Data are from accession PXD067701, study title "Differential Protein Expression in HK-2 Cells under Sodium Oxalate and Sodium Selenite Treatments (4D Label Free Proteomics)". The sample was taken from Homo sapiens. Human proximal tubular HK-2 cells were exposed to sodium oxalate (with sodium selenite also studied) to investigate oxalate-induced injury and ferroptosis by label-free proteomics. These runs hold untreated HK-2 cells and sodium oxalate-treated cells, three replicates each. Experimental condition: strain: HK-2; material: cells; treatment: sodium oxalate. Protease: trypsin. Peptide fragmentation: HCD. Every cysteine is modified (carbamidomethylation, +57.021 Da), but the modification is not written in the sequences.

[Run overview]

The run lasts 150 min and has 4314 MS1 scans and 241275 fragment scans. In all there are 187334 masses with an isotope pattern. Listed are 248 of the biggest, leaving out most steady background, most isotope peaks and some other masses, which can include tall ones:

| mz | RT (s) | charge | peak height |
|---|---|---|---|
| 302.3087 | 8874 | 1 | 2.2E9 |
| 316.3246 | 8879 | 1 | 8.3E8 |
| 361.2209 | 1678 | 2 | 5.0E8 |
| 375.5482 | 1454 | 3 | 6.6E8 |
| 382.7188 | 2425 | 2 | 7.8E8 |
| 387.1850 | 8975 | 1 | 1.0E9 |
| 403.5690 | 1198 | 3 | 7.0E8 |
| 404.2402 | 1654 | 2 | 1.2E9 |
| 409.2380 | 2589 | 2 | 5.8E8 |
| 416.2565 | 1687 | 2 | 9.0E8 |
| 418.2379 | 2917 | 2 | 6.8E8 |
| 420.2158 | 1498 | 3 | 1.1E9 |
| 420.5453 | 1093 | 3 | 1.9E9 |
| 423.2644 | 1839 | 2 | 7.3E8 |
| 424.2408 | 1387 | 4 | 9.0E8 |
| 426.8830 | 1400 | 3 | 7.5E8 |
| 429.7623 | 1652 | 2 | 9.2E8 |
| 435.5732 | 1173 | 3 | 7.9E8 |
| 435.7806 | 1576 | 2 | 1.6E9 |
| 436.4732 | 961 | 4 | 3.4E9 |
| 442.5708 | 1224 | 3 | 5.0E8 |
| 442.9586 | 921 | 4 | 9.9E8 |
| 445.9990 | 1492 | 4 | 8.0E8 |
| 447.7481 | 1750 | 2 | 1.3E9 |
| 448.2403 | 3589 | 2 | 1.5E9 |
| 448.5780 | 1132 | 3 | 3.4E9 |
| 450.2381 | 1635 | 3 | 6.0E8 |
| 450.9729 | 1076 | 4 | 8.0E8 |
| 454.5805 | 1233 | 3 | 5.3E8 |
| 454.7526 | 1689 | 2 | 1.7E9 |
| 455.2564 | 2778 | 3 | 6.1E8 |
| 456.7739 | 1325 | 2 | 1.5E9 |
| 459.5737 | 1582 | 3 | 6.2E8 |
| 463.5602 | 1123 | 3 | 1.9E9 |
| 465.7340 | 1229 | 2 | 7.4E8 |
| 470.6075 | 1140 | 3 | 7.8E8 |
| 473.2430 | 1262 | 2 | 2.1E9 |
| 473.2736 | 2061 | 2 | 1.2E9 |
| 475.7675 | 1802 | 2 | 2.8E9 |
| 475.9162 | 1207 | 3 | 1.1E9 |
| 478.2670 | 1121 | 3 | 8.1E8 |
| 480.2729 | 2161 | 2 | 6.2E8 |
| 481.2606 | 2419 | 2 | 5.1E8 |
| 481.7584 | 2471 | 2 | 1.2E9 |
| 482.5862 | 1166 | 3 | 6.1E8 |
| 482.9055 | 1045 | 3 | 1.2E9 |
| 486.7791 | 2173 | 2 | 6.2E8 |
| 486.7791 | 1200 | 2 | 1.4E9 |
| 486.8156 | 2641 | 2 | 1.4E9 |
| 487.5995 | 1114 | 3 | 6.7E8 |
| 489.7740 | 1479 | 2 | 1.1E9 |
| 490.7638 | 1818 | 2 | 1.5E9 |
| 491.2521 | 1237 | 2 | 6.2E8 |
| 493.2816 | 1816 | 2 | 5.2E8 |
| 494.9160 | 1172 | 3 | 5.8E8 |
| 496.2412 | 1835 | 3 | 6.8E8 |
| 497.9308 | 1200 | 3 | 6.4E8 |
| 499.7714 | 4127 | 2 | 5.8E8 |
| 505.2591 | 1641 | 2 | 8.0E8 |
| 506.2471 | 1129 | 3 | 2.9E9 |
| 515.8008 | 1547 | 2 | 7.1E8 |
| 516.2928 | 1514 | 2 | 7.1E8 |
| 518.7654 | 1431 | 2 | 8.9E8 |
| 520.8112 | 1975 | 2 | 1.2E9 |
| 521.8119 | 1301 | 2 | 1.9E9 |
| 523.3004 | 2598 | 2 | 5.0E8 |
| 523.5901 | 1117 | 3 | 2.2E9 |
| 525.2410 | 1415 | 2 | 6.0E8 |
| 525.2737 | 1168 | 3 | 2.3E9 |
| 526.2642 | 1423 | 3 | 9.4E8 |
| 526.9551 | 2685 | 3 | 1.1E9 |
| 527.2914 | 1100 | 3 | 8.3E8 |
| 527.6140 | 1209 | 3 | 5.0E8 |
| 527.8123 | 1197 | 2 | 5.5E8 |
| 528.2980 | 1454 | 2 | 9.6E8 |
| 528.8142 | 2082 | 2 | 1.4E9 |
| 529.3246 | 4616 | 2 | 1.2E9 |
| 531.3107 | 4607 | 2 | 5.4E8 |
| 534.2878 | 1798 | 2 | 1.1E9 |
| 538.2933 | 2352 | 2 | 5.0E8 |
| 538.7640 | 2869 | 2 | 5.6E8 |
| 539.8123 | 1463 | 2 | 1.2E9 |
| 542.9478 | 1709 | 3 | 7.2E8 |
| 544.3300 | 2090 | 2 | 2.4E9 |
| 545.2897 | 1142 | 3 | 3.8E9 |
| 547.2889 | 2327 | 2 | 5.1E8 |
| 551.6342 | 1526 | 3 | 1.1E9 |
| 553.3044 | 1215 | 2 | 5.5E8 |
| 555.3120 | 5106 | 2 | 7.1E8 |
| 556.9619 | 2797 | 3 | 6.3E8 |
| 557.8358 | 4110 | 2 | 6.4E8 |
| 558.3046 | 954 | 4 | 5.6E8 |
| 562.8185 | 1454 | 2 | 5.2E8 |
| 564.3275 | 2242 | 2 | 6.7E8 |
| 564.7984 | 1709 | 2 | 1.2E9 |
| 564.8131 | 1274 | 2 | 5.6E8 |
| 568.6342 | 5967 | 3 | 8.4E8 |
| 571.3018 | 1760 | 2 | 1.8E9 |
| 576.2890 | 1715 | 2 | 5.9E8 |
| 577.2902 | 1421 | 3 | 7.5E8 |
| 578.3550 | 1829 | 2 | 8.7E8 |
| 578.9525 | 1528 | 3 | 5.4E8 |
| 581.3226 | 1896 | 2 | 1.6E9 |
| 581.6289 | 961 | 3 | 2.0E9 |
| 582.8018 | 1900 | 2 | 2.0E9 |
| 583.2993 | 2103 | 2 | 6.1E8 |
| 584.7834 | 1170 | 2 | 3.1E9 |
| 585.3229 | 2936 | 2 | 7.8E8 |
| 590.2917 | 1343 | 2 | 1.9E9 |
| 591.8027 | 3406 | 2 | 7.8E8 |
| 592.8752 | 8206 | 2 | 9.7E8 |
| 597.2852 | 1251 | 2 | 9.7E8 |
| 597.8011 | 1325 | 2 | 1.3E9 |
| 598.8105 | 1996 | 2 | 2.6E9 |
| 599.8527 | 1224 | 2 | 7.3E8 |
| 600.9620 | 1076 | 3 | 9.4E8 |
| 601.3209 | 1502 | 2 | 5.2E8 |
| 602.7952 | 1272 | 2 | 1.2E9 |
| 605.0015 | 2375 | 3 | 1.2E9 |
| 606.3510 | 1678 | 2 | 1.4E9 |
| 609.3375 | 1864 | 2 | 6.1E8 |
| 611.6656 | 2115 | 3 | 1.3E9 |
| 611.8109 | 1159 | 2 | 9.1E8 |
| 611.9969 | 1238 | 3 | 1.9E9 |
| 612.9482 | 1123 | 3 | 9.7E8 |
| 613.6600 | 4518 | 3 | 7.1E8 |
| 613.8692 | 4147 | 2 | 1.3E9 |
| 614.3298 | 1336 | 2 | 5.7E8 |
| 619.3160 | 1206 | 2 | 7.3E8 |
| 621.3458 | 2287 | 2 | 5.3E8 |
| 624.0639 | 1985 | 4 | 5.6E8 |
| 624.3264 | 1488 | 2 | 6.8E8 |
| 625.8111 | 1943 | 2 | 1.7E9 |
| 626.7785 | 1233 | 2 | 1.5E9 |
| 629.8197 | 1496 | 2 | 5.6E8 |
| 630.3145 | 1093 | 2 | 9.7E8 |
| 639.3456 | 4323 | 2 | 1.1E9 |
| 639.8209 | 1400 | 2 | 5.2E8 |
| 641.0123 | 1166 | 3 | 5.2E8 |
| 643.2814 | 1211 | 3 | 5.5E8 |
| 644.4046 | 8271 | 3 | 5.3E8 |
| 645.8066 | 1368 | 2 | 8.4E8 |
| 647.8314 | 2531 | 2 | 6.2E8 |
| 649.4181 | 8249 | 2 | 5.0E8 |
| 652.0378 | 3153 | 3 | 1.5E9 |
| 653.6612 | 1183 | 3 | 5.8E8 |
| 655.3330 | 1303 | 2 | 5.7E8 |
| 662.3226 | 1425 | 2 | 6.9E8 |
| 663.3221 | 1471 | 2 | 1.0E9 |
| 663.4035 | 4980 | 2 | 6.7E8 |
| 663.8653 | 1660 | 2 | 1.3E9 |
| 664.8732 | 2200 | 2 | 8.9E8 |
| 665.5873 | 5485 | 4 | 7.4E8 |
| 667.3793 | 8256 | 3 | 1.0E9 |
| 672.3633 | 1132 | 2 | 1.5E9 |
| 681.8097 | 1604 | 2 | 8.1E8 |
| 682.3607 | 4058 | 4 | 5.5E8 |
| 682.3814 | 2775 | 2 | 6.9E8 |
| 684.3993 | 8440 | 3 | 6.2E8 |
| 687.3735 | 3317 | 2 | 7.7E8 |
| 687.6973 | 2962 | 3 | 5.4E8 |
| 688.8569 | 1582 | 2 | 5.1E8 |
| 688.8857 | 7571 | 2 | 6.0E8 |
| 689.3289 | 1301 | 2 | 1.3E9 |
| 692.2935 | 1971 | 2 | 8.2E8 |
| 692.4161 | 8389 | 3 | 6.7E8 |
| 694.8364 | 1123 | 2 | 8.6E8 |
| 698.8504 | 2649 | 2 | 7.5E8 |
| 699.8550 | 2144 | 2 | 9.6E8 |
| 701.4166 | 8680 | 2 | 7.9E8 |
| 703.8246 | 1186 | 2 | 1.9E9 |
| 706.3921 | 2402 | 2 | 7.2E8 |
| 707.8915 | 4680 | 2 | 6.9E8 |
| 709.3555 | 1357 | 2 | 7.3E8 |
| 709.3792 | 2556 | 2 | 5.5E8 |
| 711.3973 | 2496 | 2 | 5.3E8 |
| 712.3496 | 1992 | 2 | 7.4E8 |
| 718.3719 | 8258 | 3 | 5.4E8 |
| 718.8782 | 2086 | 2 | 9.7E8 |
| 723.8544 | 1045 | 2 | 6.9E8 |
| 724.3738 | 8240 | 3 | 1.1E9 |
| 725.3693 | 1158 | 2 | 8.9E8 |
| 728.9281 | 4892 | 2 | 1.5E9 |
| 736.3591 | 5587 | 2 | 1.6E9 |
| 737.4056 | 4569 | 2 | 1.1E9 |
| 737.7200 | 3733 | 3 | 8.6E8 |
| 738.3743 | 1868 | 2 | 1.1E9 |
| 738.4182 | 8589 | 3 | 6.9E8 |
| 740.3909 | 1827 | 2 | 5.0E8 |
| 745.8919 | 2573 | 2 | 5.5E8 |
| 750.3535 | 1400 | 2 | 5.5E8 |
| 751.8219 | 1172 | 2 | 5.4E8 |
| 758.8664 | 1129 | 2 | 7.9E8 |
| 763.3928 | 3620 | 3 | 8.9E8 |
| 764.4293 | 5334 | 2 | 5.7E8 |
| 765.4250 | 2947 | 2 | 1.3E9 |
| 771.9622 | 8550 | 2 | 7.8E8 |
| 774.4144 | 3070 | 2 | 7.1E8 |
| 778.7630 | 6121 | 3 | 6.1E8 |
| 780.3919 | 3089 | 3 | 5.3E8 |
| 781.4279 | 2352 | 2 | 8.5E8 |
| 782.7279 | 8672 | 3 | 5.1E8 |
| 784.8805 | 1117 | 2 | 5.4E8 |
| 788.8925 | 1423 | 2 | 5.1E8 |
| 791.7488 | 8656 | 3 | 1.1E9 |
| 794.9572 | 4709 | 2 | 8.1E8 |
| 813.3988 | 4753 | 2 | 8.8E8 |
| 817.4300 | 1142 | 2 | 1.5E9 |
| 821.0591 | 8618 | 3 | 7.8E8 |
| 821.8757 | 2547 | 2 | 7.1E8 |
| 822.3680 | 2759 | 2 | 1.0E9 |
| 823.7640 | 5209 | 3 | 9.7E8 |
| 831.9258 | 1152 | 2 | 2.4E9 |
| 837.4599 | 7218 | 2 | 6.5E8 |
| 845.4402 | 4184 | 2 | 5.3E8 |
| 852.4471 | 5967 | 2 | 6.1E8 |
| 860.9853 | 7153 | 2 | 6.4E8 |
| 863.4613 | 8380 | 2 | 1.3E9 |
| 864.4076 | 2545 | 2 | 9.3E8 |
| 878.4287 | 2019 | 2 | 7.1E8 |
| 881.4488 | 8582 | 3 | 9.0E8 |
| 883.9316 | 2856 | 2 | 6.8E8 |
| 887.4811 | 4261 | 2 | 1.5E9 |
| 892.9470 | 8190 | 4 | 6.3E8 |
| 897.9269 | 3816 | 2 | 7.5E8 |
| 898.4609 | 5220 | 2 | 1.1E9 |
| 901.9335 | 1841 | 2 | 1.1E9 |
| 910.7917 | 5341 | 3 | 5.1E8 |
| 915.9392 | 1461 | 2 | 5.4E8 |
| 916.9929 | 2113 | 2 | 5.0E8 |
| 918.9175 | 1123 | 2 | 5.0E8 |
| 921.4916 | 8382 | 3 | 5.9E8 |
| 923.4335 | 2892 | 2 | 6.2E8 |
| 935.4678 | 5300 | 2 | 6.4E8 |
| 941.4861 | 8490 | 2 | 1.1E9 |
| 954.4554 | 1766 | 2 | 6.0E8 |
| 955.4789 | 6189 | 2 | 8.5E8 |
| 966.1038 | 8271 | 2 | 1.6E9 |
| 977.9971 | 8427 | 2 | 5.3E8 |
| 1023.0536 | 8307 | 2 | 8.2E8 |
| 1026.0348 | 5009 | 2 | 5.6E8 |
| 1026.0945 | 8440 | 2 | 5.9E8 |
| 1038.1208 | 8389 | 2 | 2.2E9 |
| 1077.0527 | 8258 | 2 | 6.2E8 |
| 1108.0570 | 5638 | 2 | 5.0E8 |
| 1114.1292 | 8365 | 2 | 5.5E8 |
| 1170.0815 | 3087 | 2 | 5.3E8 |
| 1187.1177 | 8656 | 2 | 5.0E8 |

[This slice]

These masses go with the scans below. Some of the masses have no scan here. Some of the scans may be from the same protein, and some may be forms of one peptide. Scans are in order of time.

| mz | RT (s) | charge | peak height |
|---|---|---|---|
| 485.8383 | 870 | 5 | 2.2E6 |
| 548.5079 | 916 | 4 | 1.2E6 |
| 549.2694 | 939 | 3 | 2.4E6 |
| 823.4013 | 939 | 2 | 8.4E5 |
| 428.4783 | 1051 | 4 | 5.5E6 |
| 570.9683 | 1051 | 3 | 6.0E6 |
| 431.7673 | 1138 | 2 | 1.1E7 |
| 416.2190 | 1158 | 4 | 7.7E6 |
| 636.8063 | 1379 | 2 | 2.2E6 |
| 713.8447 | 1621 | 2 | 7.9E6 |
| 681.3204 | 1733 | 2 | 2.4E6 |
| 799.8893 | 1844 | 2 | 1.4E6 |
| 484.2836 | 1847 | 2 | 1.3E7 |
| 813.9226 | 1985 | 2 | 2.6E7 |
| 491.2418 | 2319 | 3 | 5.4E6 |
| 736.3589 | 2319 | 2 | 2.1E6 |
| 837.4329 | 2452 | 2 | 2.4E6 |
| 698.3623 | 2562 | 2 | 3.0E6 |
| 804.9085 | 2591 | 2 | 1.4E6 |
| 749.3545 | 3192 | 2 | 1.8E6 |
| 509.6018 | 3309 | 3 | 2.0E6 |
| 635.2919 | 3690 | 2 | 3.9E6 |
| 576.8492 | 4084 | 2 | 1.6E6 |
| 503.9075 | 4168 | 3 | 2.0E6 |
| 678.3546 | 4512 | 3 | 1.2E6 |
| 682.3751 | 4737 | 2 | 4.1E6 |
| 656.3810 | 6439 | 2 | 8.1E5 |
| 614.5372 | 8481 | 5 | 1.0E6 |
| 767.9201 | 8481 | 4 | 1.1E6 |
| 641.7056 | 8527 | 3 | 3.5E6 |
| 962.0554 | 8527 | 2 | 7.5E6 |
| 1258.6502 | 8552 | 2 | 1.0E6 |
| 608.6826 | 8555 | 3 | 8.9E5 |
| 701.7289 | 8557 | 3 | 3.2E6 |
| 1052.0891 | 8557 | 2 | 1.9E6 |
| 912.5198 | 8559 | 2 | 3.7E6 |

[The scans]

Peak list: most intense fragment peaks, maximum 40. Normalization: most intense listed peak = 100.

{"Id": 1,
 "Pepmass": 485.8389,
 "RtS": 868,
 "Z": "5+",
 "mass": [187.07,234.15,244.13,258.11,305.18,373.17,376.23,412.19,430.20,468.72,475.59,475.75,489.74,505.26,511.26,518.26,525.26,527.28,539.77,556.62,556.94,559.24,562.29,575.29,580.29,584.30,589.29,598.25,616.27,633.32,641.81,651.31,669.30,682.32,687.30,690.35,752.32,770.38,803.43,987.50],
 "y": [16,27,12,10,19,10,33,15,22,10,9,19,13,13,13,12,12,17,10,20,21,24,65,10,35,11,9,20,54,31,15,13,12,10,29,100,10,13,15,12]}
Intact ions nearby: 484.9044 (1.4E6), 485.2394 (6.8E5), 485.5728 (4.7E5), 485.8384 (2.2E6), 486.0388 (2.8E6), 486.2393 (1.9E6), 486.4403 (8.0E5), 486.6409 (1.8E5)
Best candidate: KDEGEGAAGAGDHKDPSLGAGEAASK, probability 99%
Labelled peaks: 690.35 [y8], 562.29 [y6], 616.27 [b6], 580.29 [y19+++], 376.23 [y4], 633.32 [y7], 687.30 [b7], 234.15 [y2], 559.24 [b5], 430.20 [b4], 598.25 [b13++], 556.62 [y18+++], 305.18 [y3], 187.07 [int(EG)], 412.19 [b4-H2O], 803.43 [y9], 505.26 [y5], 770.38 [y16++], 987.50 [y11], 669.30 [b7-H2O], 244.13 [b2], 373.17 [b3], 258.11 [int(EGA)]

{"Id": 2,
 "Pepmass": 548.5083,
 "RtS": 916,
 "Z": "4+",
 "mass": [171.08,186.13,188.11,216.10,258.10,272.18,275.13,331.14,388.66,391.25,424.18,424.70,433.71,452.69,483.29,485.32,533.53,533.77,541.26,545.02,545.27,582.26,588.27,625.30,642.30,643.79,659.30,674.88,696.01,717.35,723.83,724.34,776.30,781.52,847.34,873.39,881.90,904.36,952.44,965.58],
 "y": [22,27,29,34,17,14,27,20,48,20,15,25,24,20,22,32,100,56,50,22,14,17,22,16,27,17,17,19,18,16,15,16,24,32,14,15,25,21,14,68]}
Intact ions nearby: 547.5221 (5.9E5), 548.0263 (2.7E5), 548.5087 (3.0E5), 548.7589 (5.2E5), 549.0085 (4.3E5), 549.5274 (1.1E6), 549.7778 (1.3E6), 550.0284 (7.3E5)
Best candidate: NTNVNAMHQVTDSHTPCHK, probability 90%
Labelled peaks: 541.26 [y4], 216.10 [b2], 188.11 [a2], 642.30 [y5], 424.70 [y7-H2O++], 881.90 [y15++], 433.71 [y7++], 588.27 [y15+++], 659.30 [y17+++], 582.26 [y10-H2O++], 724.34 [y12++ M+1], 723.83 [y12++], 873.39 [y15-NH3++]

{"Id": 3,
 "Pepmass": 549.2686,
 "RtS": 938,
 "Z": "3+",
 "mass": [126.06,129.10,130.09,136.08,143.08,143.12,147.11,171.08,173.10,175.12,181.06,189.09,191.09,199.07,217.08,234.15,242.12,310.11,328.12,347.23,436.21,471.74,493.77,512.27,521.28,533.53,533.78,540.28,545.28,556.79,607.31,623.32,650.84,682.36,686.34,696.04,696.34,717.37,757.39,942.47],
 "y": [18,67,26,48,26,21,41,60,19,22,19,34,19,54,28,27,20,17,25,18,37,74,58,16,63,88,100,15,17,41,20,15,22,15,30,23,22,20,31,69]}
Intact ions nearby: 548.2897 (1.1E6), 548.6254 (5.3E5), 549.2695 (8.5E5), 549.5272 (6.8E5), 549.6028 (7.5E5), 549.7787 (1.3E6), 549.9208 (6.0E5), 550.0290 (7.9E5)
Best candidate: ESESTAVGQAHSDISK, probability 99%
Labelled peaks: 471.74 [y9++], 942.47 [y9], 129.10 [y1-H2O], 521.28 [y10++], 199.07 [b2-H2O], 556.79 [y11++], 147.11 [y1], 189.09 [a2], 757.39 [y7], 217.08 [b2], 234.15 [y2], 130.09 [y1-NH3], 328.12 [b3-H2O], 607.31 [y12++], 173.10 [int(TA)], 347.23 [y3], 512.27 [y10-H2O++]

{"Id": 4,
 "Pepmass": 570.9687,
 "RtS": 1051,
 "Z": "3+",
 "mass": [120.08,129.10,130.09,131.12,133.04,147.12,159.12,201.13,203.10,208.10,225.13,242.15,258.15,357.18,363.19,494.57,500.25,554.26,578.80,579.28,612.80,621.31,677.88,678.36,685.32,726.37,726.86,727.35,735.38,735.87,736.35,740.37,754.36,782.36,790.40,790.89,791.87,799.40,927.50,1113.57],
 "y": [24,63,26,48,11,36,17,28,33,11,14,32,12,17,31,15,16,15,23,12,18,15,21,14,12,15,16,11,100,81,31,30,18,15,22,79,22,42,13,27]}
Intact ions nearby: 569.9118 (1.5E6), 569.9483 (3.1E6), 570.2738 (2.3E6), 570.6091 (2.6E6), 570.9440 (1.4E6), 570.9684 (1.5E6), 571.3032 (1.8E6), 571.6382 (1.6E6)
Best candidate: LQDLQGEKDALHSEK, probability 99%
Labelled peaks: 735.38 [y13++], 790.89 [y14-NH3++], 129.10 [y1-H2O], 799.40 [y7], 147.12 [y1], 242.15 [b2], 363.19 [y3], 1113.57 [y10], 130.09 [y1-NH3], 790.40 [y14-H2O++], 612.80 [y11-NH3++], 357.18 [b3], 500.25 [y4], 726.86 [y13-NH3++], 621.31 [y11++], 726.37 [y13-H2O++], 782.36 [y7-NH3], 225.13 [b2-NH3], 927.50 [y8], 258.15 [y2-H2O]

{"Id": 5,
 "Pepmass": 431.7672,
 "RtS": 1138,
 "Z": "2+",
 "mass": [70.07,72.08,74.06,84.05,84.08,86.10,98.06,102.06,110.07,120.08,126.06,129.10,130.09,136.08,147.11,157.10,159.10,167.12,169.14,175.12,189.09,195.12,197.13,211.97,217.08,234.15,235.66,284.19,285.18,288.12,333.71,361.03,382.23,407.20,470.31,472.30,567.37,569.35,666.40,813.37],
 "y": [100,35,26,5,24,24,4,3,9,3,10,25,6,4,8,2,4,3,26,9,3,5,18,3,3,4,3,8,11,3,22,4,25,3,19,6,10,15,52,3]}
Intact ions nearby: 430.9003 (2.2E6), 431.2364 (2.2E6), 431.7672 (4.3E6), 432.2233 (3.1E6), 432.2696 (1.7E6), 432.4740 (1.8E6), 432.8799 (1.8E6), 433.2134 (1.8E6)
Best candidate: VPPPPTVR, probability 65%; VPPPTPVR, probability 30%
Labelled peaks (first sequence): 70.07 [imm. P], 666.40 [y6], 72.08 [imm. V], 169.14 [a2], 74.06 [imm. T], 382.23 [y7++], 333.71 [y6++], 197.13 [b2], 569.35 [y5], 285.18 [y5++], 175.12 [y1], 472.30 [y4], 195.12 [int(PP)], 167.12 [int(PP-CO)]

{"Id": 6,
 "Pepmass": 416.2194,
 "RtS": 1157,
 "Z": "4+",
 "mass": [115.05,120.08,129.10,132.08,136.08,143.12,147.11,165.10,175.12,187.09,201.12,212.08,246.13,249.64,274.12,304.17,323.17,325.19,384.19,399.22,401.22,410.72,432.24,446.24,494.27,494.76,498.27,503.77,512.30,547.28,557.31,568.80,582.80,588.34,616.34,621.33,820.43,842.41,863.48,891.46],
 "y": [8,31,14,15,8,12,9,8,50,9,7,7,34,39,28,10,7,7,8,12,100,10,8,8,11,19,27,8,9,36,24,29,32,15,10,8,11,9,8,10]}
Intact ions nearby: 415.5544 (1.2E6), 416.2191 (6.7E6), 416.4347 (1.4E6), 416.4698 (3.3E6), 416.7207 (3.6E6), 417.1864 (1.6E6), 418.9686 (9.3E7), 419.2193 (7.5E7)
Best candidate: SWFQHRPPGAPPER, probability 99%
Labelled peaks: 401.22 [y3], 175.12 [y1], 249.64 [y4++], 547.28 [b9++], 246.13 [a2], 582.80 [b10++], 120.08 [imm. F], 274.12 [b2], 498.27 [y4], 557.31 [y10++], 820.43 [y8], 410.72 [y8++], 304.17 [y2], 842.41 [b6], 384.19 [y3-NH3], 621.33 [y11++], 323.17 [int(PPGA)]

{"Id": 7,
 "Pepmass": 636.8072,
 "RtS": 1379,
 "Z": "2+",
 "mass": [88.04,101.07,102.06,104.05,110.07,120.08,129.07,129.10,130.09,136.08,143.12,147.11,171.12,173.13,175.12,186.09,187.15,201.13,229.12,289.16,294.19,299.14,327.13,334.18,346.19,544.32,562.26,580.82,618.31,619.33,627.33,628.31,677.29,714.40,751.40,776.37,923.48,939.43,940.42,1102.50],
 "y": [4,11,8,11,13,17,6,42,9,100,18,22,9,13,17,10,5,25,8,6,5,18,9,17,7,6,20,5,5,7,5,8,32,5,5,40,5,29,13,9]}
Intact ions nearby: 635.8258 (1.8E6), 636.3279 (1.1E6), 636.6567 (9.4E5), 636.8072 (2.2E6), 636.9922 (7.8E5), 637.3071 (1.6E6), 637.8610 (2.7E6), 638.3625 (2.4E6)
Best candidate: GLYYVDSEGNR, probability 99%
Labelled peaks: 136.08 [imm. Y], 776.37 [y7], 677.29 [y6], 939.43 [y8], 562.26 [y5], 143.12 [a2], 334.18 [b3], 175.12 [y1], 171.12 [b2], 1102.50 [y9], 102.06 [imm. E], 346.19 [y3], 88.04 [imm. D]

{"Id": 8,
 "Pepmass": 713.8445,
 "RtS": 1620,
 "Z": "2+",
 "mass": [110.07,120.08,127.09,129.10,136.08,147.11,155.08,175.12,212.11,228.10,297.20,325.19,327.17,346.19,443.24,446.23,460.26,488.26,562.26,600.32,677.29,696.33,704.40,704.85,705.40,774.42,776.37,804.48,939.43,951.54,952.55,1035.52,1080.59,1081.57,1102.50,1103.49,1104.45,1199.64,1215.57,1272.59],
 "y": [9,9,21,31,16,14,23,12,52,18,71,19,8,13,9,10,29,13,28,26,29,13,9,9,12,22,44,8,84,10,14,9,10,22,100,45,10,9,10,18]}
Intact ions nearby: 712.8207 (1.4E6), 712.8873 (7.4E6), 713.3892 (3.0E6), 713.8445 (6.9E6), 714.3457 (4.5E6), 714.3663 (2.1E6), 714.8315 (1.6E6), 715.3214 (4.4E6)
Compared with scan 7, the neutral mass is about 154.07 Da heavier. The peaks in common include that scan's y1, y3, y5, y6, y7, y8 and y9. Shifted by that mass: that scan's b2 to 325.19 (b4 here), b3 to 488.26 (b5 here).
Best candidate: GPGLYYVDSEGNR, probability 99%
Labelled peaks: 1102.50 [y9], 939.43 [y8], 297.20 [a4], 212.11 [b3], 776.37 [y7], 677.29 [y6], 460.26 [a5], 562.26 [y5], 155.08 [b2], 127.09 [a2], 325.19 [b4], 1272.59 [y11], 136.08 [imm. Y], 488.26 [b5], 346.19 [y3], 175.12 [y1], 1215.57 [y10]

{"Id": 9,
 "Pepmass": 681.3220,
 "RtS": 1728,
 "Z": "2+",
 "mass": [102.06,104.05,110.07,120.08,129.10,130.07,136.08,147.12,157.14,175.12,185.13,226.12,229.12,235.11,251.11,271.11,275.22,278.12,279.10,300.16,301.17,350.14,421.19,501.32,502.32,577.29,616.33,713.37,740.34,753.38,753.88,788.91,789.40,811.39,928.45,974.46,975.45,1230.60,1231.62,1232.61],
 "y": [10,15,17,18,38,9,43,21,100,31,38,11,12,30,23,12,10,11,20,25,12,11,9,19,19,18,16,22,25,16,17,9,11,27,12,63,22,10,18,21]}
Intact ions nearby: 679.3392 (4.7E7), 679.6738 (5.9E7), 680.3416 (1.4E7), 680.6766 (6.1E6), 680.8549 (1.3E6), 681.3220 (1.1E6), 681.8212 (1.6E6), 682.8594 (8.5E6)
Best candidate: GSGSVYAYGVMDR, probability 90%
Labelled peaks: 974.46 [y8], 136.08 [imm. Y], 175.12 [y1], 811.39 [y7], 740.34 [y6], 577.29 [y5], 104.05 [imm. M], 271.11 [b4-H2O], 421.19 [y3]

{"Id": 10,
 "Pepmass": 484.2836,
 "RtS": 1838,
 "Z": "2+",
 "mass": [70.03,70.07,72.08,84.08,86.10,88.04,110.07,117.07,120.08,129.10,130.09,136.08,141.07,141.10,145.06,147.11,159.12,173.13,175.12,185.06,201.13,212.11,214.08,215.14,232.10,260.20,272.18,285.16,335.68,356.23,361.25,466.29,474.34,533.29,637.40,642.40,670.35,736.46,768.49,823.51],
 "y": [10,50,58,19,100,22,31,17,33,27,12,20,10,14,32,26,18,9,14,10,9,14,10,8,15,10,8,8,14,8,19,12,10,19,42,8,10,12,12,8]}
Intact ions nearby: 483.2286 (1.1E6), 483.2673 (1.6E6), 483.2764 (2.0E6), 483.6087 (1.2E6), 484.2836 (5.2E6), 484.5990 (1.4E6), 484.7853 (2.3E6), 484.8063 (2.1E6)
Best candidate: SGSVYITLK, probability 99%
Labelled peaks: 86.10 [imm. L/I], 72.08 [imm. V], 637.40 [y5], 145.06 [b2], 129.10 [y1-H2O], 147.11 [y1], 136.08 [imm. Y], 84.08 [imm. K-NH3], 361.25 [y3], 117.07 [a2], 232.10 [b3], 130.09 [y1-NH3], 214.08 [b3-H2O], 474.34 [y4], 260.20 [y2], 215.14 [int(IT)], 823.51 [y7]

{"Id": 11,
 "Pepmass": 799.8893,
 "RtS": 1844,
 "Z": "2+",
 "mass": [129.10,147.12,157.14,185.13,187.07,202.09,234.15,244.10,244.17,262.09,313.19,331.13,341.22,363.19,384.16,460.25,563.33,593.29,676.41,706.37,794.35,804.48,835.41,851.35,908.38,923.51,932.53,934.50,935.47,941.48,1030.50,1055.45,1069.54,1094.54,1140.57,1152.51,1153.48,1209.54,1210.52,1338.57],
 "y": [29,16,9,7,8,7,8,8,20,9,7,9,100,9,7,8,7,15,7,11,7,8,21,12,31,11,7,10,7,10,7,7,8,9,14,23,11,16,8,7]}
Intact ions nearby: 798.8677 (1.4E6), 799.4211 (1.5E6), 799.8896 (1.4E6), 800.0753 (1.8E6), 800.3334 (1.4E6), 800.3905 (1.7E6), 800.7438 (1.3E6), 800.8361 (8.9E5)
Best candidate: SGGEQAQDWDALPPK, probability 99%
Labelled peaks: 341.22 [y3], 129.10 [y1-H2O], 244.17 [y2], 147.12 [y1], 1140.57 [y10], 941.48 [y8], 331.13 [b4], 244.10 [int(GGE)], 1069.54 [y9], 1338.57 [b13-NH3], 202.09 [b3]

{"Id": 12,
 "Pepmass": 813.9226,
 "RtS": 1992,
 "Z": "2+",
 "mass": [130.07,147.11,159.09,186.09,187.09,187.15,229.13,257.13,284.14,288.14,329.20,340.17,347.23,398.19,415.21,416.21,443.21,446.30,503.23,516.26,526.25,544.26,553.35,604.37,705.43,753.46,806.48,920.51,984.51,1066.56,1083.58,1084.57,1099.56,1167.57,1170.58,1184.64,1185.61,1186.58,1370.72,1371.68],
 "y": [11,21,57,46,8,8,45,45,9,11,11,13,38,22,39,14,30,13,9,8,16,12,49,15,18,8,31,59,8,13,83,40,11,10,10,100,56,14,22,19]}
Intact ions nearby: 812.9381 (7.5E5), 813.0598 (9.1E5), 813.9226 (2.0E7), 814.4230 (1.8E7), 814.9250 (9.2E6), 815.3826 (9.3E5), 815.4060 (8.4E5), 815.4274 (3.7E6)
Best candidate: AGGAWTYNTTSAVTVK, probability 99%
Labelled peaks: 1184.64 [y11], 1083.58 [y10], 920.51 [y9], 159.09 [imm. W], 186.09 [b3], 229.13 [a4], 257.13 [b4], 415.21 [a5], 347.23 [y3], 806.48 [y8], 443.21 [b5], 1370.72 [y12], 147.11 [y1], 705.43 [y7], 526.25 [b6-H2O], 604.37 [y6], 446.30 [y4], 1066.56 [y10-NH3], 544.26 [b6], 288.14 [int(WT)], 516.26 [a6]

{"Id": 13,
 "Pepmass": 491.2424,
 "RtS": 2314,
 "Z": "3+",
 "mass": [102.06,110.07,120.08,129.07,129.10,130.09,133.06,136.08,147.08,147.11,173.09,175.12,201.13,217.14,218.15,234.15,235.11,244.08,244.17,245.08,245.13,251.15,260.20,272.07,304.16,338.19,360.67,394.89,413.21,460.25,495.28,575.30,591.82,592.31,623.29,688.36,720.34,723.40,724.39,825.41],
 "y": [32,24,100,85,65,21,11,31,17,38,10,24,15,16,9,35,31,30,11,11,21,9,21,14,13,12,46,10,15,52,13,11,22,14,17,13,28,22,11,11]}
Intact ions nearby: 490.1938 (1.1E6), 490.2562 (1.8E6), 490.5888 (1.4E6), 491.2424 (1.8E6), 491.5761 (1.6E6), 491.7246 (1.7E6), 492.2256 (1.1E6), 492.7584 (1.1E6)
Best candidate: ECPFLHIDPESK, probability 90%
Labelled peaks: 120.08 [imm. F], 129.10 [y1-H2O], 460.25 [y4], 147.11 [y1], 234.15 [y2], 102.06 [a1], 110.07 [imm. H], 591.82 [y10++], 130.09 [y1-NH3], 413.21 [y7++], 272.07 [b2-H2O], 688.36 [y6], 495.28 [int(PFLH)], 825.41 [y7], 173.09 [y3-H2O++]

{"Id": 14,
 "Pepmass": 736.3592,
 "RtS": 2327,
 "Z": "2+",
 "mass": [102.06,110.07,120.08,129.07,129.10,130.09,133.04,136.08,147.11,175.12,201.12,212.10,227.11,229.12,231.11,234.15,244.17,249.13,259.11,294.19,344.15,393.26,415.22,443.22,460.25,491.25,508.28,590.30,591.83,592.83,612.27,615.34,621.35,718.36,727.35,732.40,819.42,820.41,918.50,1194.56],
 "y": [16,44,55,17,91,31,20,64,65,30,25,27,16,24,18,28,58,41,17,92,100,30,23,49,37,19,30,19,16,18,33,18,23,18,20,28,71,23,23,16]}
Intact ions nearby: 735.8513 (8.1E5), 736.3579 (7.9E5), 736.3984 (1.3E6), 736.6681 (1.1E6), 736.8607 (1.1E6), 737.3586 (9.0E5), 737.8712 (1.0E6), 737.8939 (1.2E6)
Same neutral mass as scan 13, in a different charge state and at about the same time. Recurring here: scan 13's y1, y2 and y4.
Best candidate: ECPFLHIDPESK, probability 65%; SLPGCSDYAQVFK, probability 5%; something else, probability 30%
Labelled peaks (first sequence): 129.10 [y1-H2O], 147.11 [y1], 120.08 [imm. F], 110.07 [imm. H], 460.25 [y4], 130.09 [y1-NH3], 234.15 [y2], 133.04 [imm. C(cam)], 727.35 [precursor-H2O++], 102.06 [a1]

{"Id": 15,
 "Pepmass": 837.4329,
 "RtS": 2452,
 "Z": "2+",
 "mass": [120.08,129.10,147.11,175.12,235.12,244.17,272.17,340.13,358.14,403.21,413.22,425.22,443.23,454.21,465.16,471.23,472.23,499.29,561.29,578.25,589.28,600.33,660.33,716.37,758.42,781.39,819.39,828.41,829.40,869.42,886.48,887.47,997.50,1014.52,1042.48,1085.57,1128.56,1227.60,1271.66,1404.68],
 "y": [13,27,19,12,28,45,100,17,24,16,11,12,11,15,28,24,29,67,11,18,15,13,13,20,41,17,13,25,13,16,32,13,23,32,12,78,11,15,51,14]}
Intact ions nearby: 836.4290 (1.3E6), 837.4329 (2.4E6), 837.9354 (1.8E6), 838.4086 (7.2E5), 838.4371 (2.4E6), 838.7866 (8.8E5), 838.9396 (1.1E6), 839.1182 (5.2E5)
Best candidate: TGLMWAQQGTTPGTPK, probability 99%
Labelled peaks: 272.17 [b3], 1085.57 [y11], 499.29 [y5], 1271.66 [y12], 244.17 [y2], 758.42 [y8], 886.48 [y9], 1014.52 [y10], 129.10 [y1-H2O], 828.41 [precursor-H2O++], 997.50 [y10-NH3], 147.11 [y1], 403.21 [b4], 589.28 [b5], 660.33 [b6], 600.33 [y6], 561.29 [a5]

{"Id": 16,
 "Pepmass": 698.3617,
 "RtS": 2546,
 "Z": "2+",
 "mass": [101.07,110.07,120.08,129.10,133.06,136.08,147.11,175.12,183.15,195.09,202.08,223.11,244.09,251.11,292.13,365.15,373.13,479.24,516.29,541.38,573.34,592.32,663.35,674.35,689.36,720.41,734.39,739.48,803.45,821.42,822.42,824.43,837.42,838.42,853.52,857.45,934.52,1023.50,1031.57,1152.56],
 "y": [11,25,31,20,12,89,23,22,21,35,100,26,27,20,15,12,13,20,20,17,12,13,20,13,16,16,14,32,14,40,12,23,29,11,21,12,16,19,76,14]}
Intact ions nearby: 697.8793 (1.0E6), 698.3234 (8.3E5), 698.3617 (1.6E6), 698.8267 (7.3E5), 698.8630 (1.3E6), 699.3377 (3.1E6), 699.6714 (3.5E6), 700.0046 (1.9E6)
Best candidate: SNYPLSAALTCAK, probability 99%
Labelled peaks: 202.08 [b2], 136.08 [imm. Y], 1031.57 [y10], 821.42 [y8], 147.11 [y1], 663.35 [y6], 129.10 [y1-H2O], 516.29 [y10++], 479.24 [y4], 689.36 [precursor-H2O++], 934.52 [y9], 734.39 [y7], 592.32 [y5], 365.15 [b3]

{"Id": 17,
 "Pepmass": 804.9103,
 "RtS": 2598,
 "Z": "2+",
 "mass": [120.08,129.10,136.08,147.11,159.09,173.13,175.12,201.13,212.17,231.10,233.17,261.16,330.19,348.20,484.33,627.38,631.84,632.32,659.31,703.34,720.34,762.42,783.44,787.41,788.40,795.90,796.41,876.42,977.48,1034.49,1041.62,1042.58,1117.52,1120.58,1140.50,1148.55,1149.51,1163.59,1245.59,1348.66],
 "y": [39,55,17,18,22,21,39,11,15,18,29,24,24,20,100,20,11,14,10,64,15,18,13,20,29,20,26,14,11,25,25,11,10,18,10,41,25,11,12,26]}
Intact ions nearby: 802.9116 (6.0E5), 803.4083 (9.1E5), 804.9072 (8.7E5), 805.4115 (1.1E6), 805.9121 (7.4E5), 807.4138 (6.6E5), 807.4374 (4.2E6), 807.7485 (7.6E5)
Best candidate: IFSINGTTEENLDR, probability 90%
Labelled peaks: 1148.55 [y10], 175.12 [y1], 120.08 [imm. F], 233.17 [a2], 1348.66 [y12], 796.41 [precursor-NH3++], 1034.49 [y9], 330.19 [b3-H2O], 261.16 [b2], 348.20 [b3], 795.90 [precursor-H2O++], 876.42 [y7], 977.48 [y8]

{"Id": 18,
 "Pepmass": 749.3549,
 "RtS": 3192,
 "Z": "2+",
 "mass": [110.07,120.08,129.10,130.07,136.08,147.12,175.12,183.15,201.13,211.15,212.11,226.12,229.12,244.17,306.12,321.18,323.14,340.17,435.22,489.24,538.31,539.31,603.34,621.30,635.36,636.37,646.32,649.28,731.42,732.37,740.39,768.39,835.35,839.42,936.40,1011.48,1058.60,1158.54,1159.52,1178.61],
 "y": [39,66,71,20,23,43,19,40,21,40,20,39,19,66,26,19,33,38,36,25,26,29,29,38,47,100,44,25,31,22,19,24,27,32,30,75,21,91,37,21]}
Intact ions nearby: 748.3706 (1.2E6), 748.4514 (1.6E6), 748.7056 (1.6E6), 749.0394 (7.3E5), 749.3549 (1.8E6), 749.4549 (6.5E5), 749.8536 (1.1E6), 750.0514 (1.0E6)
Best candidate: NPQFGDAFWNSSK, probability 99%
Labelled peaks: 1158.54 [y10], 1011.48 [y9], 129.10 [y1-H2O], 120.08 [imm. F], 147.12 [y1], 340.17 [b3], 621.30 [y5], 1159.52 [b10-H2O], 435.22 [y4], 323.14 [b3-NH3], 839.42 [y7], 768.39 [y6], 212.11 [b2], 321.18 [y3]

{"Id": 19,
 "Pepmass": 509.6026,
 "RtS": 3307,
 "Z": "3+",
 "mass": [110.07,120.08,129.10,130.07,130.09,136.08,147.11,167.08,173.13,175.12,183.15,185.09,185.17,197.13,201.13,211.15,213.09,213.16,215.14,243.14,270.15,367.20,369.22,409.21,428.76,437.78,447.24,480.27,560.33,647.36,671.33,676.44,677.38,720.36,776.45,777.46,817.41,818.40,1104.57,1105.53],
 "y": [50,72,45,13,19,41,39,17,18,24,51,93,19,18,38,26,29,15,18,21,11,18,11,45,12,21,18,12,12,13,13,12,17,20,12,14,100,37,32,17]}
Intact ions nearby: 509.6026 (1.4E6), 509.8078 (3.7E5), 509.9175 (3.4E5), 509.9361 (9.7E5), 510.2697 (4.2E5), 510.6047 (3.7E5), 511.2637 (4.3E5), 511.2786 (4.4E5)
Best candidate: DPPLSSIPCLHYK, probability 99%
Labelled peaks: 817.41 [y6], 185.09 [a2], 183.15 [int(PL-CO)], 110.07 [imm. H], 409.21 [y6++], 129.10 [y1-H2O], 136.08 [imm. Y], 147.11 [y1], 201.13 [int(LS)], 1104.57 [y9], 213.09 [b2], 211.15 [int(PL)], 720.36 [y5], 130.09 [y1-NH3], 173.13 [int(LS-CO)], 447.24 [y3], 560.33 [y4]

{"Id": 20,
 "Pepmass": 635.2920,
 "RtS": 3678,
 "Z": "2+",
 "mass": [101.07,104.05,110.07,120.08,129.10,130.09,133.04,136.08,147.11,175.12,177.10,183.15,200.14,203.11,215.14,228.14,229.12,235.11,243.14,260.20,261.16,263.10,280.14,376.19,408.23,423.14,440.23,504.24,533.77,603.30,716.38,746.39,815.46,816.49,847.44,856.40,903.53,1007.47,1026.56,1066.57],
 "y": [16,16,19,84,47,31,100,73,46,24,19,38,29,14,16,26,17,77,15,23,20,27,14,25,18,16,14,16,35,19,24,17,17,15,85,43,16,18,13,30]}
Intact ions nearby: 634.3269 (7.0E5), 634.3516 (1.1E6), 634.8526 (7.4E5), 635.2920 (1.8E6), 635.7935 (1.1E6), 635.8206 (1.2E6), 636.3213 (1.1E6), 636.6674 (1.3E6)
Best candidate: DFCPDNLFNK, probability 99%
Labelled peaks: 133.04 [imm. C(cam)], 847.44 [y7], 120.08 [imm. F], 235.11 [a2], 129.10 [y1-H2O], 147.11 [y1], 130.09 [y1-NH3], 263.10 [b2], 261.16 [y2], 1007.47 [y8], 408.23 [y3], 423.14 [b3], 504.24 [y8++]

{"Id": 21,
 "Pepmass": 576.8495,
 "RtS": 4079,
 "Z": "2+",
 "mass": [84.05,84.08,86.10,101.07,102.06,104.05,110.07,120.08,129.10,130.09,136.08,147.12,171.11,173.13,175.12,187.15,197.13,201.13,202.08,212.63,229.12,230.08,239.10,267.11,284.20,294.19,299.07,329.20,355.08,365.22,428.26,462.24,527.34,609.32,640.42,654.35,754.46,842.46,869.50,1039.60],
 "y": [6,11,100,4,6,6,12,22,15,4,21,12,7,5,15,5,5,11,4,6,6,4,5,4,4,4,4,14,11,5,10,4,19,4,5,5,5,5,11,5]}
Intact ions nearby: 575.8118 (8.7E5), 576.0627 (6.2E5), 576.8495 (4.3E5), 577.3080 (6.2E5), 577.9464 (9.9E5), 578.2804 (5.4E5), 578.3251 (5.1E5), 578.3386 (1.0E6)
Best candidate: IGIDNLVVPGR, probability 99%
Labelled peaks: 86.10 [imm. L/I], 527.34 [y5], 175.12 [y1], 329.20 [y3], 869.50 [y8], 428.26 [y4], 171.11 [b2], 754.46 [y7], 1039.60 [y10], 197.13 [int(VP)], 640.42 [y6], 202.08 [int(DN-CO)], 230.08 [int(DN)], 609.32 [b6-NH3], 284.20 [b3]

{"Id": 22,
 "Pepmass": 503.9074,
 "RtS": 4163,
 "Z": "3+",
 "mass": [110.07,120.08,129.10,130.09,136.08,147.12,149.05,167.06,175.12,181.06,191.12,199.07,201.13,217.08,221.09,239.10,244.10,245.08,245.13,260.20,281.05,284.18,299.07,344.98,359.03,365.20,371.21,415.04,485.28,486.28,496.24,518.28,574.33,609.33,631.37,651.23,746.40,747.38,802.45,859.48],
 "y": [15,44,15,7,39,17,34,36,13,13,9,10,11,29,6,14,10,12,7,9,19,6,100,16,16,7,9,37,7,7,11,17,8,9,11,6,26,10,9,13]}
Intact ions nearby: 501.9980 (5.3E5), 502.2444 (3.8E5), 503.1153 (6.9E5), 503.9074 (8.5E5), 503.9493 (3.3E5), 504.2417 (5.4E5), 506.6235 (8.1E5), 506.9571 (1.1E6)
Best candidate: DEENYLDLFSHK, probability 99%
Labelled peaks: 120.08 [imm. F], 136.08 [imm. Y], 217.08 [a2], 746.40 [y6], 147.12 [y1], 518.28 [y4], 129.10 [y1-H2O], 110.07 [imm. H], 859.48 [y7], 245.08 [b2], 631.37 [y5], 371.21 [y3], 130.09 [y1-NH3], 284.18 [y2], 651.23 [b5]

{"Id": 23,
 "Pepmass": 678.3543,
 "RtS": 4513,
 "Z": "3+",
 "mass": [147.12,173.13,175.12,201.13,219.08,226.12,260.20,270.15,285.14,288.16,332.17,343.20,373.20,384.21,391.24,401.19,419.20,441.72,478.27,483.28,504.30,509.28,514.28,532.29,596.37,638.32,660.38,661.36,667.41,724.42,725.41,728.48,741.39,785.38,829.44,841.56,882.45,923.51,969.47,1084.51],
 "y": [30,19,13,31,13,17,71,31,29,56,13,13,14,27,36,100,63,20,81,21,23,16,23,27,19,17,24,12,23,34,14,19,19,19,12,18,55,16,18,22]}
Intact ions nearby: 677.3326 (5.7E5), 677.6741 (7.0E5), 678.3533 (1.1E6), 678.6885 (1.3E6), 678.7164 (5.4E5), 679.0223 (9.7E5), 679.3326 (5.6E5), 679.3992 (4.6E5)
Best candidate: FHVVIAGPQDSPFEGGTFK, probability 99%
Labelled peaks: 882.45 [y8], 724.42 [b7], 147.12 [y1], 285.14 [b2], 384.21 [b3], 667.41 [b6], 1084.51 [y10], 483.28 [b4], 441.72 [y8++], 596.37 [b5], 785.38 [y7], 969.47 [y9], 638.32 [y6], 226.12 [int(AGP)], 509.28 [y5]

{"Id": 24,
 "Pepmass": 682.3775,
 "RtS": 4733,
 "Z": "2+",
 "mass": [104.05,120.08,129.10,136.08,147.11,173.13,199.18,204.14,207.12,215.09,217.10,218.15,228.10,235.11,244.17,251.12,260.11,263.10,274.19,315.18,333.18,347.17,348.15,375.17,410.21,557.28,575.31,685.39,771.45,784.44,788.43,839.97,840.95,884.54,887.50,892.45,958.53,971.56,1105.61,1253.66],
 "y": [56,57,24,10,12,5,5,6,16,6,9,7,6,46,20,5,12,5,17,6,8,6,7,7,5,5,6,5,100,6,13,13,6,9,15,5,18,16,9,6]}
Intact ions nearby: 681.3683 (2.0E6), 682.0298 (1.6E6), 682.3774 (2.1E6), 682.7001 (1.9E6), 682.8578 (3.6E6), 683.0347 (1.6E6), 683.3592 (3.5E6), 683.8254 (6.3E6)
Best candidate: GTSFSIPVVSDVR, probability 85%; something else, probability 15%
Labelled peaks: 771.45 [y7], 120.08 [imm. F], 274.19 [y2], 971.56 [y9], 884.54 [y8], 375.17 [b4-H2O], 228.10 [b3-H2O]

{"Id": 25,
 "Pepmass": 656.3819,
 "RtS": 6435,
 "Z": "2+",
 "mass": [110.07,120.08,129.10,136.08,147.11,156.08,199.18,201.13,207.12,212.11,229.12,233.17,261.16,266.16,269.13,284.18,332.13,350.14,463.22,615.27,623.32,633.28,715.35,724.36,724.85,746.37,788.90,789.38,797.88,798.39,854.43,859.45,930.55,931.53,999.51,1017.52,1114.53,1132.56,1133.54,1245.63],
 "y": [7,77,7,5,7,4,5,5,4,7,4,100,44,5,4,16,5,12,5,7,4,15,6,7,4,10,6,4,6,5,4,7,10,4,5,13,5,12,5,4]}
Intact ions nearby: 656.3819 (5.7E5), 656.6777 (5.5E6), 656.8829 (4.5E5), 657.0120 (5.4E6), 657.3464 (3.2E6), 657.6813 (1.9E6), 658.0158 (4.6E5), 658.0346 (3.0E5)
Best candidate: NPGLPLLTEMVK, probability 30%; something else, probability 70%
Labelled peaks: 930.55 [y8], 147.11 [y1], 212.11 [b2], 269.13 [b3]

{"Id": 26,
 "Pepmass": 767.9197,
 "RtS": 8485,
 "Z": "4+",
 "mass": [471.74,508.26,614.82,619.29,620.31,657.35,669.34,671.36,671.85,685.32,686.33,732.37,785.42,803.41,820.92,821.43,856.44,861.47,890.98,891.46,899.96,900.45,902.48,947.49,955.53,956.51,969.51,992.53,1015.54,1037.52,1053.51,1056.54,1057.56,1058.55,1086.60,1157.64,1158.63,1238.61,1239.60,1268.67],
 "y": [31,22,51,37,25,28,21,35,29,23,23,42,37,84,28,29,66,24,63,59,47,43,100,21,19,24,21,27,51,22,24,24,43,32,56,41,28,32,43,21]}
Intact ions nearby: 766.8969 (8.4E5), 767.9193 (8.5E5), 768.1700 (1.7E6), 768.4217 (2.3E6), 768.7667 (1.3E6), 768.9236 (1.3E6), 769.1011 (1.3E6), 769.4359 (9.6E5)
Best candidate: VDLHLLNHDGNIIDAASIAAIVALCHFR, probability 90%
Labelled peaks: 902.48 [y7], 803.41 [y6], 856.44 [b16++], 890.98 [b17-H2O++], 891.46 [b17-NH3++], 1086.60 [y9], 614.82 [b11++], 1015.54 [y8], 899.96 [b17++], 1057.56 [b9], 732.37 [y5], 1157.64 [y10], 785.42 [b14++], 619.29 [y4], 671.36 [b12++], 820.92 [b15++], 956.51 [b18++], 947.49 [b18-H2O++], 969.51 [y18-NH3++]

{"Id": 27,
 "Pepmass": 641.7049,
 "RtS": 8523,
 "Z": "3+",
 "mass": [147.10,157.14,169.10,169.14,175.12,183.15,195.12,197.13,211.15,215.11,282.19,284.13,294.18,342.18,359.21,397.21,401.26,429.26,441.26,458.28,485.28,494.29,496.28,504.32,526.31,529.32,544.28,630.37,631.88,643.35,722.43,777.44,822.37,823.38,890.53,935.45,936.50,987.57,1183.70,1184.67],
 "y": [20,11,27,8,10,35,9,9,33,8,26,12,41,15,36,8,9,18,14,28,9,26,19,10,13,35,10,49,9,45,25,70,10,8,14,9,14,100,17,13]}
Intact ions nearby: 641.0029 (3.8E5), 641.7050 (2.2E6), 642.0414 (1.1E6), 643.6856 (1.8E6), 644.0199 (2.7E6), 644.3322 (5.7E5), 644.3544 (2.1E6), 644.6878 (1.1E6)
Best candidate: VDPALFPPVPLFTAVPSR, probability 99%
Labelled peaks: 987.57 [y9], 777.44 [y7], 630.37 [y6], 643.35 [b6], 294.18 [int(PPV)], 359.21 [y3], 529.32 [y5], 183.15 [int(PL-CO)], 211.15 [int(PL)], 458.28 [y4], 169.10 [int(PA)], 494.29 [y9++], 282.19 [int(PAL)], 496.28 [b5], 429.26 [int(PALF)], 1183.70 [y11], 342.18 [y3-NH3], 890.53 [y8], 441.26 [y4-NH3], 526.31 [int(PALFP)], 284.13 [int(DPA)], 175.12 [y1], 504.32 [int(PPVPL)], 485.28 [y9-H2O++], 195.12 [int(PP)], 631.88 [y12-H2O++], 197.13 [int(PV)], 215.11 [b2], 169.14 [int(PV-CO)], 397.21 [int(DPAL)]

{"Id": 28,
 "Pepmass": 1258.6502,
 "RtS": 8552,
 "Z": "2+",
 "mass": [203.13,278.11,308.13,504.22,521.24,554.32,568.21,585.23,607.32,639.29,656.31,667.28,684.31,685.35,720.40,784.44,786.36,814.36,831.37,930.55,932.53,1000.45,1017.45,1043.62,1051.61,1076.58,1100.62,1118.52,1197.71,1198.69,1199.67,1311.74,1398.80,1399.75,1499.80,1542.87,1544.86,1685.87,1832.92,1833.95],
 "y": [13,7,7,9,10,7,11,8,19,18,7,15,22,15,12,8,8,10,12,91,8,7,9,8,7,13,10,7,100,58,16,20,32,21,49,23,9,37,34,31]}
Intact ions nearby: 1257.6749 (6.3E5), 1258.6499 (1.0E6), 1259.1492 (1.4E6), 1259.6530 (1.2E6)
Best candidate: YGSYNVFWTSNPGLPLLTEMVK, probability 99%
Labelled peaks: 1197.71 [y11], 930.55 [y8], 1499.80 [y14], 1398.80 [y13], 684.31 [b6], 1311.74 [y12], 607.32 [y5], 667.28 [b6-NH3], 831.37 [b7], 720.40 [y6], 568.21 [b5-NH3], 814.36 [b7-NH3], 1017.45 [b8], 1043.62 [y9], 585.23 [b5], 1118.52 [b9], 278.11 [int(YN)], 656.31 [a6], 554.32 [int(PLLTE)], 308.13 [b3]

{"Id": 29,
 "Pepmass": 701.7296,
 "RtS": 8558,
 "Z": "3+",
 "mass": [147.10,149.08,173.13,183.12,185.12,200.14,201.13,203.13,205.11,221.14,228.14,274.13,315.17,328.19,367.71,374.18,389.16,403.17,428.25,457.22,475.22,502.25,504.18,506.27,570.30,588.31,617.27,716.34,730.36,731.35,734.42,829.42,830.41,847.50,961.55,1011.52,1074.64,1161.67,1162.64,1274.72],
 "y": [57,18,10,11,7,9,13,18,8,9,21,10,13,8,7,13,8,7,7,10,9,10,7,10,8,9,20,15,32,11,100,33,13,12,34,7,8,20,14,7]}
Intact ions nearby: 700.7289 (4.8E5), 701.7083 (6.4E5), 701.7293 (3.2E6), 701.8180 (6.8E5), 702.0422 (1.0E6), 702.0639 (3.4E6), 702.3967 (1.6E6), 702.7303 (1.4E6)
Best candidate: ICEVDLVISLNIPFETLK, probability 99%
Labelled peaks: 734.42 [y6], 961.55 [y8], 829.42 [b7], 730.36 [b6], 228.14 [int(LN)], 617.27 [b5], 1161.67 [y10], 201.13 [int(IS)], 374.18 [int(PFE)], 315.17 [int(SLN)], 847.50 [y7], 183.12 [int(IS-H2O)], 502.25 [b4], 274.13 [b2], 173.13 [int(IS-CO)], 475.22 [int(PFET)], 588.31 [int(PFETL)], 200.14 [int(LN-CO)], 1074.64 [y9], 504.18 [int(CEVD)], 1011.52 [b9-H2O], 367.71 [y6++], 403.17 [b3], 428.25 [int(ISLN)]

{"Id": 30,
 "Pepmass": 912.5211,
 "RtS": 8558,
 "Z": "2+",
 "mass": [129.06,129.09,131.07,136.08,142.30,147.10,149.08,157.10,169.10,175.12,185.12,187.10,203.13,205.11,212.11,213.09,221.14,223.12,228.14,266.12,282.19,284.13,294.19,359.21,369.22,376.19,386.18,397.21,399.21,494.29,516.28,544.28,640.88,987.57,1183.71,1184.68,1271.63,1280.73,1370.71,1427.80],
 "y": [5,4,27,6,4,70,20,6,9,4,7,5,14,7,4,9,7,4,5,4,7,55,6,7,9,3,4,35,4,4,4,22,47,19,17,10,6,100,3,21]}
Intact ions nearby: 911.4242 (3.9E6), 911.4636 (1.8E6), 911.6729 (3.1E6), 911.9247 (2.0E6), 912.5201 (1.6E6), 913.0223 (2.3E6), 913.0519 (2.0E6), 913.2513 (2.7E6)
Against scan 27, this peptide measures about 99.07 Da lighter. Shared peaks include scan 27's y1, y3, y9, y9++ and y11. Moved by the same mass: scan 27's b5 to 397.21 (b4 here), b6 to 544.28 (b5 here).
Best candidate: DPALFPPVPLFTAVPSR, probability 99%
Labelled peaks: 1280.73 [y12], 284.13 [b3], 640.88 [y12++], 397.21 [b4], 544.28 [b5], 1427.80 [y13], 987.57 [y9], 1183.71 [y11], 369.22 [a4], 169.10 [int(PA)], 213.09 [b2], 282.19 [int(PAL)], 359.21 [y3], 294.19 [int(PPV)], 266.12 [b3-H2O], 175.12 [y1], 494.29 [y9++]

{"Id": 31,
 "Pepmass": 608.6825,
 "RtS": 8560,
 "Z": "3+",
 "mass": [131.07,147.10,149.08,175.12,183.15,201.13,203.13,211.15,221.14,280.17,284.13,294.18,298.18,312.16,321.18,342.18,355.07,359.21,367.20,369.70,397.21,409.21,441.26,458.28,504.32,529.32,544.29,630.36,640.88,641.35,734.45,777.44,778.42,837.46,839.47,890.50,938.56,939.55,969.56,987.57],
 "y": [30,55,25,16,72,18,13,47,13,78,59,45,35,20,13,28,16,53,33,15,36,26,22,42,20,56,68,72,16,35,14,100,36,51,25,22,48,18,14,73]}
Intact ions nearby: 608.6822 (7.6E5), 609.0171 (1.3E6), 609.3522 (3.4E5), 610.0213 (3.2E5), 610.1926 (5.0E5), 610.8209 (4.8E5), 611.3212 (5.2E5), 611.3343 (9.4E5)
The same neutral mass as scan 30, in a different charge state and at about the same time. Recurring here: that scan's b3, b4, b5, y1, y3, y9 and y12++.
Best candidate: DPALFPPVPLFTAVPSR, probability 99%
Labelled peaks: 777.44 [y7], 987.57 [y9], 630.36 [y6], 183.15 [int(PL-CO)], 544.29 [b5], 284.13 [b3], 529.32 [y5], 359.21 [y3], 837.46 [b8], 211.15 [int(PL)], 294.18 [int(PPV)], 458.28 [y4], 397.21 [b4], 342.18 [y3-NH3], 441.26 [y4-NH3], 504.32 [int(PPVPL)], 640.88 [y12++], 175.12 [y1], 969.56 [y9-H2O]

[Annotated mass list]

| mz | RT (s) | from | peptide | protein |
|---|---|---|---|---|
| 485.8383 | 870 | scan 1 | KDEGEGAAGAGDHKDPSLGAGEAASK | AKAP12 |
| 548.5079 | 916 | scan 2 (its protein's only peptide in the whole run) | NTNVNAMHQVTDSHTPCHK | URI1 (rests on one peptide) |
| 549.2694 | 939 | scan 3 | ESESTAVGQAHSDISK | AKAP12 |
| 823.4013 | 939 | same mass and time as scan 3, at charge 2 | ESESTAVGQAHSDISK | AKAP12 |
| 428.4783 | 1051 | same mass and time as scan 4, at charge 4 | LQDLQGEKDALHSEK | DIAPH1 |
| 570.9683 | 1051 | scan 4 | LQDLQGEKDALHSEK | DIAPH1 |
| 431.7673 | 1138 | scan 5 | VPPPPTVR (uncertain) | KHDRBS1, if the peptide is right |
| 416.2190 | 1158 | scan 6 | SWFQHRPPGAPPER | MOGS |
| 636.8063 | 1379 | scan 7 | GLYYVDSEGNR | PSMB5 |
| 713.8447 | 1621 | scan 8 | GPGLYYVDSEGNR | PSMB5 |
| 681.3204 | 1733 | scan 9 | GSGSVYAYGVMDR | PSMB5 |
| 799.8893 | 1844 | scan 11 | SGGEQAQDWDALPPK | EMG1 |
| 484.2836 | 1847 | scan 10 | SGSVYITLK | SRP14 |
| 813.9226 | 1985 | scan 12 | AGGAWTYNTTSAVTVK | RPL37A |
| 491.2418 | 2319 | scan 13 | ECPFLHIDPESK | CPSF4 |
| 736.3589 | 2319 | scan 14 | ECPFLHIDPESK (uncertain) | CPSF4, if the peptide is right |
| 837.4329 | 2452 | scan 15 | TGLMWAQQGTTPGTPK | MOGS |
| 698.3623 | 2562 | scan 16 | SNYPLSAALTCAK | EMG1 |
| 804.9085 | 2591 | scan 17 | IFSINGTTEENLDR | STXBP3 |
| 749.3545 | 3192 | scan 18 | NPQFGDAFWNSSK | GPAT3 |
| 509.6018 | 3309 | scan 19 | DPPLSSIPCLHYK | DGCR8 |
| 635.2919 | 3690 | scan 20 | DFCPDNLFNK | STXBP3 |
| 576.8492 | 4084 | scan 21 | IGIDNLVVPGR | FARP1 |
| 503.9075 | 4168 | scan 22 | DEENYLDLFSHK | KHDRBS1 |
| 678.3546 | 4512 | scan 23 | FHVVIAGPQDSPFEGGTFK | UBE2N |
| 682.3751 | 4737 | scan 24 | GTSFSIPVVSDVR | EMG1 |
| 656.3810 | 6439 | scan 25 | NPGLPLLTEMVK (only a guess) | MOGS, if the peptide is right |
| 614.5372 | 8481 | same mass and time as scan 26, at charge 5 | VDLHLLNHDGNIIDAASIAAIVALCHFR | EXOSC9 |
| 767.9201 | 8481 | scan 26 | VDLHLLNHDGNIIDAASIAAIVALCHFR | EXOSC9 |
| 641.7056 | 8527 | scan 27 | VDPALFPPVPLFTAVPSR | MOGS |
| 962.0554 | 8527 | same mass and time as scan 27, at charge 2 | VDPALFPPVPLFTAVPSR | MOGS |
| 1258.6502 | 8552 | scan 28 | YGSYNVFWTSNPGLPLLTEMVK | MOGS |
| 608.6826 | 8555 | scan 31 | DPALFPPVPLFTAVPSR | MOGS |
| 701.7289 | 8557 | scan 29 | ICEVDLVISLNIPFETLK | AK4 |
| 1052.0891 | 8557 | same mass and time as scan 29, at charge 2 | ICEVDLVISLNIPFETLK | AK4 |
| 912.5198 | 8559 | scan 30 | DPALFPPVPLFTAVPSR | MOGS |

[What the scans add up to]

- Scans 1 and 3: 2 peptides of A-kinase anchor protein 12 (AKAP12, Q02952). These scans cover residues 203-228 and 1617-1632 of its 1782 residues.
- Scans 6, 15, 27, 28, 30 and 31: 5 peptides of Mannosyl-oligosaccharide glucosidase (MOGS, Q13724). These scans cover residues 117-132, 257-278, 283-296 and 424-441 of its 837 residues. Scan 25 may belong here too.
- Scans 7, 8 and 9: 3 peptides of Proteasome subunit beta type-5 (PSMB5, P28074). These scans cover residues 167-179 and 188-200 of its 263 residues.
- Scans 11, 16 and 24: 3 peptides of Ribosomal RNA small subunit methyltransferase NEP1 (EMG1, Q92979). These scans cover residues 14-28, 175-187 and 220-232 of its 244 residues.
- Scans 17 and 20: 2 peptides of Syntaxin-binding protein 3 (STXBP3, O00186). These scans cover residues 112-121 and 412-425 of its 592 residues.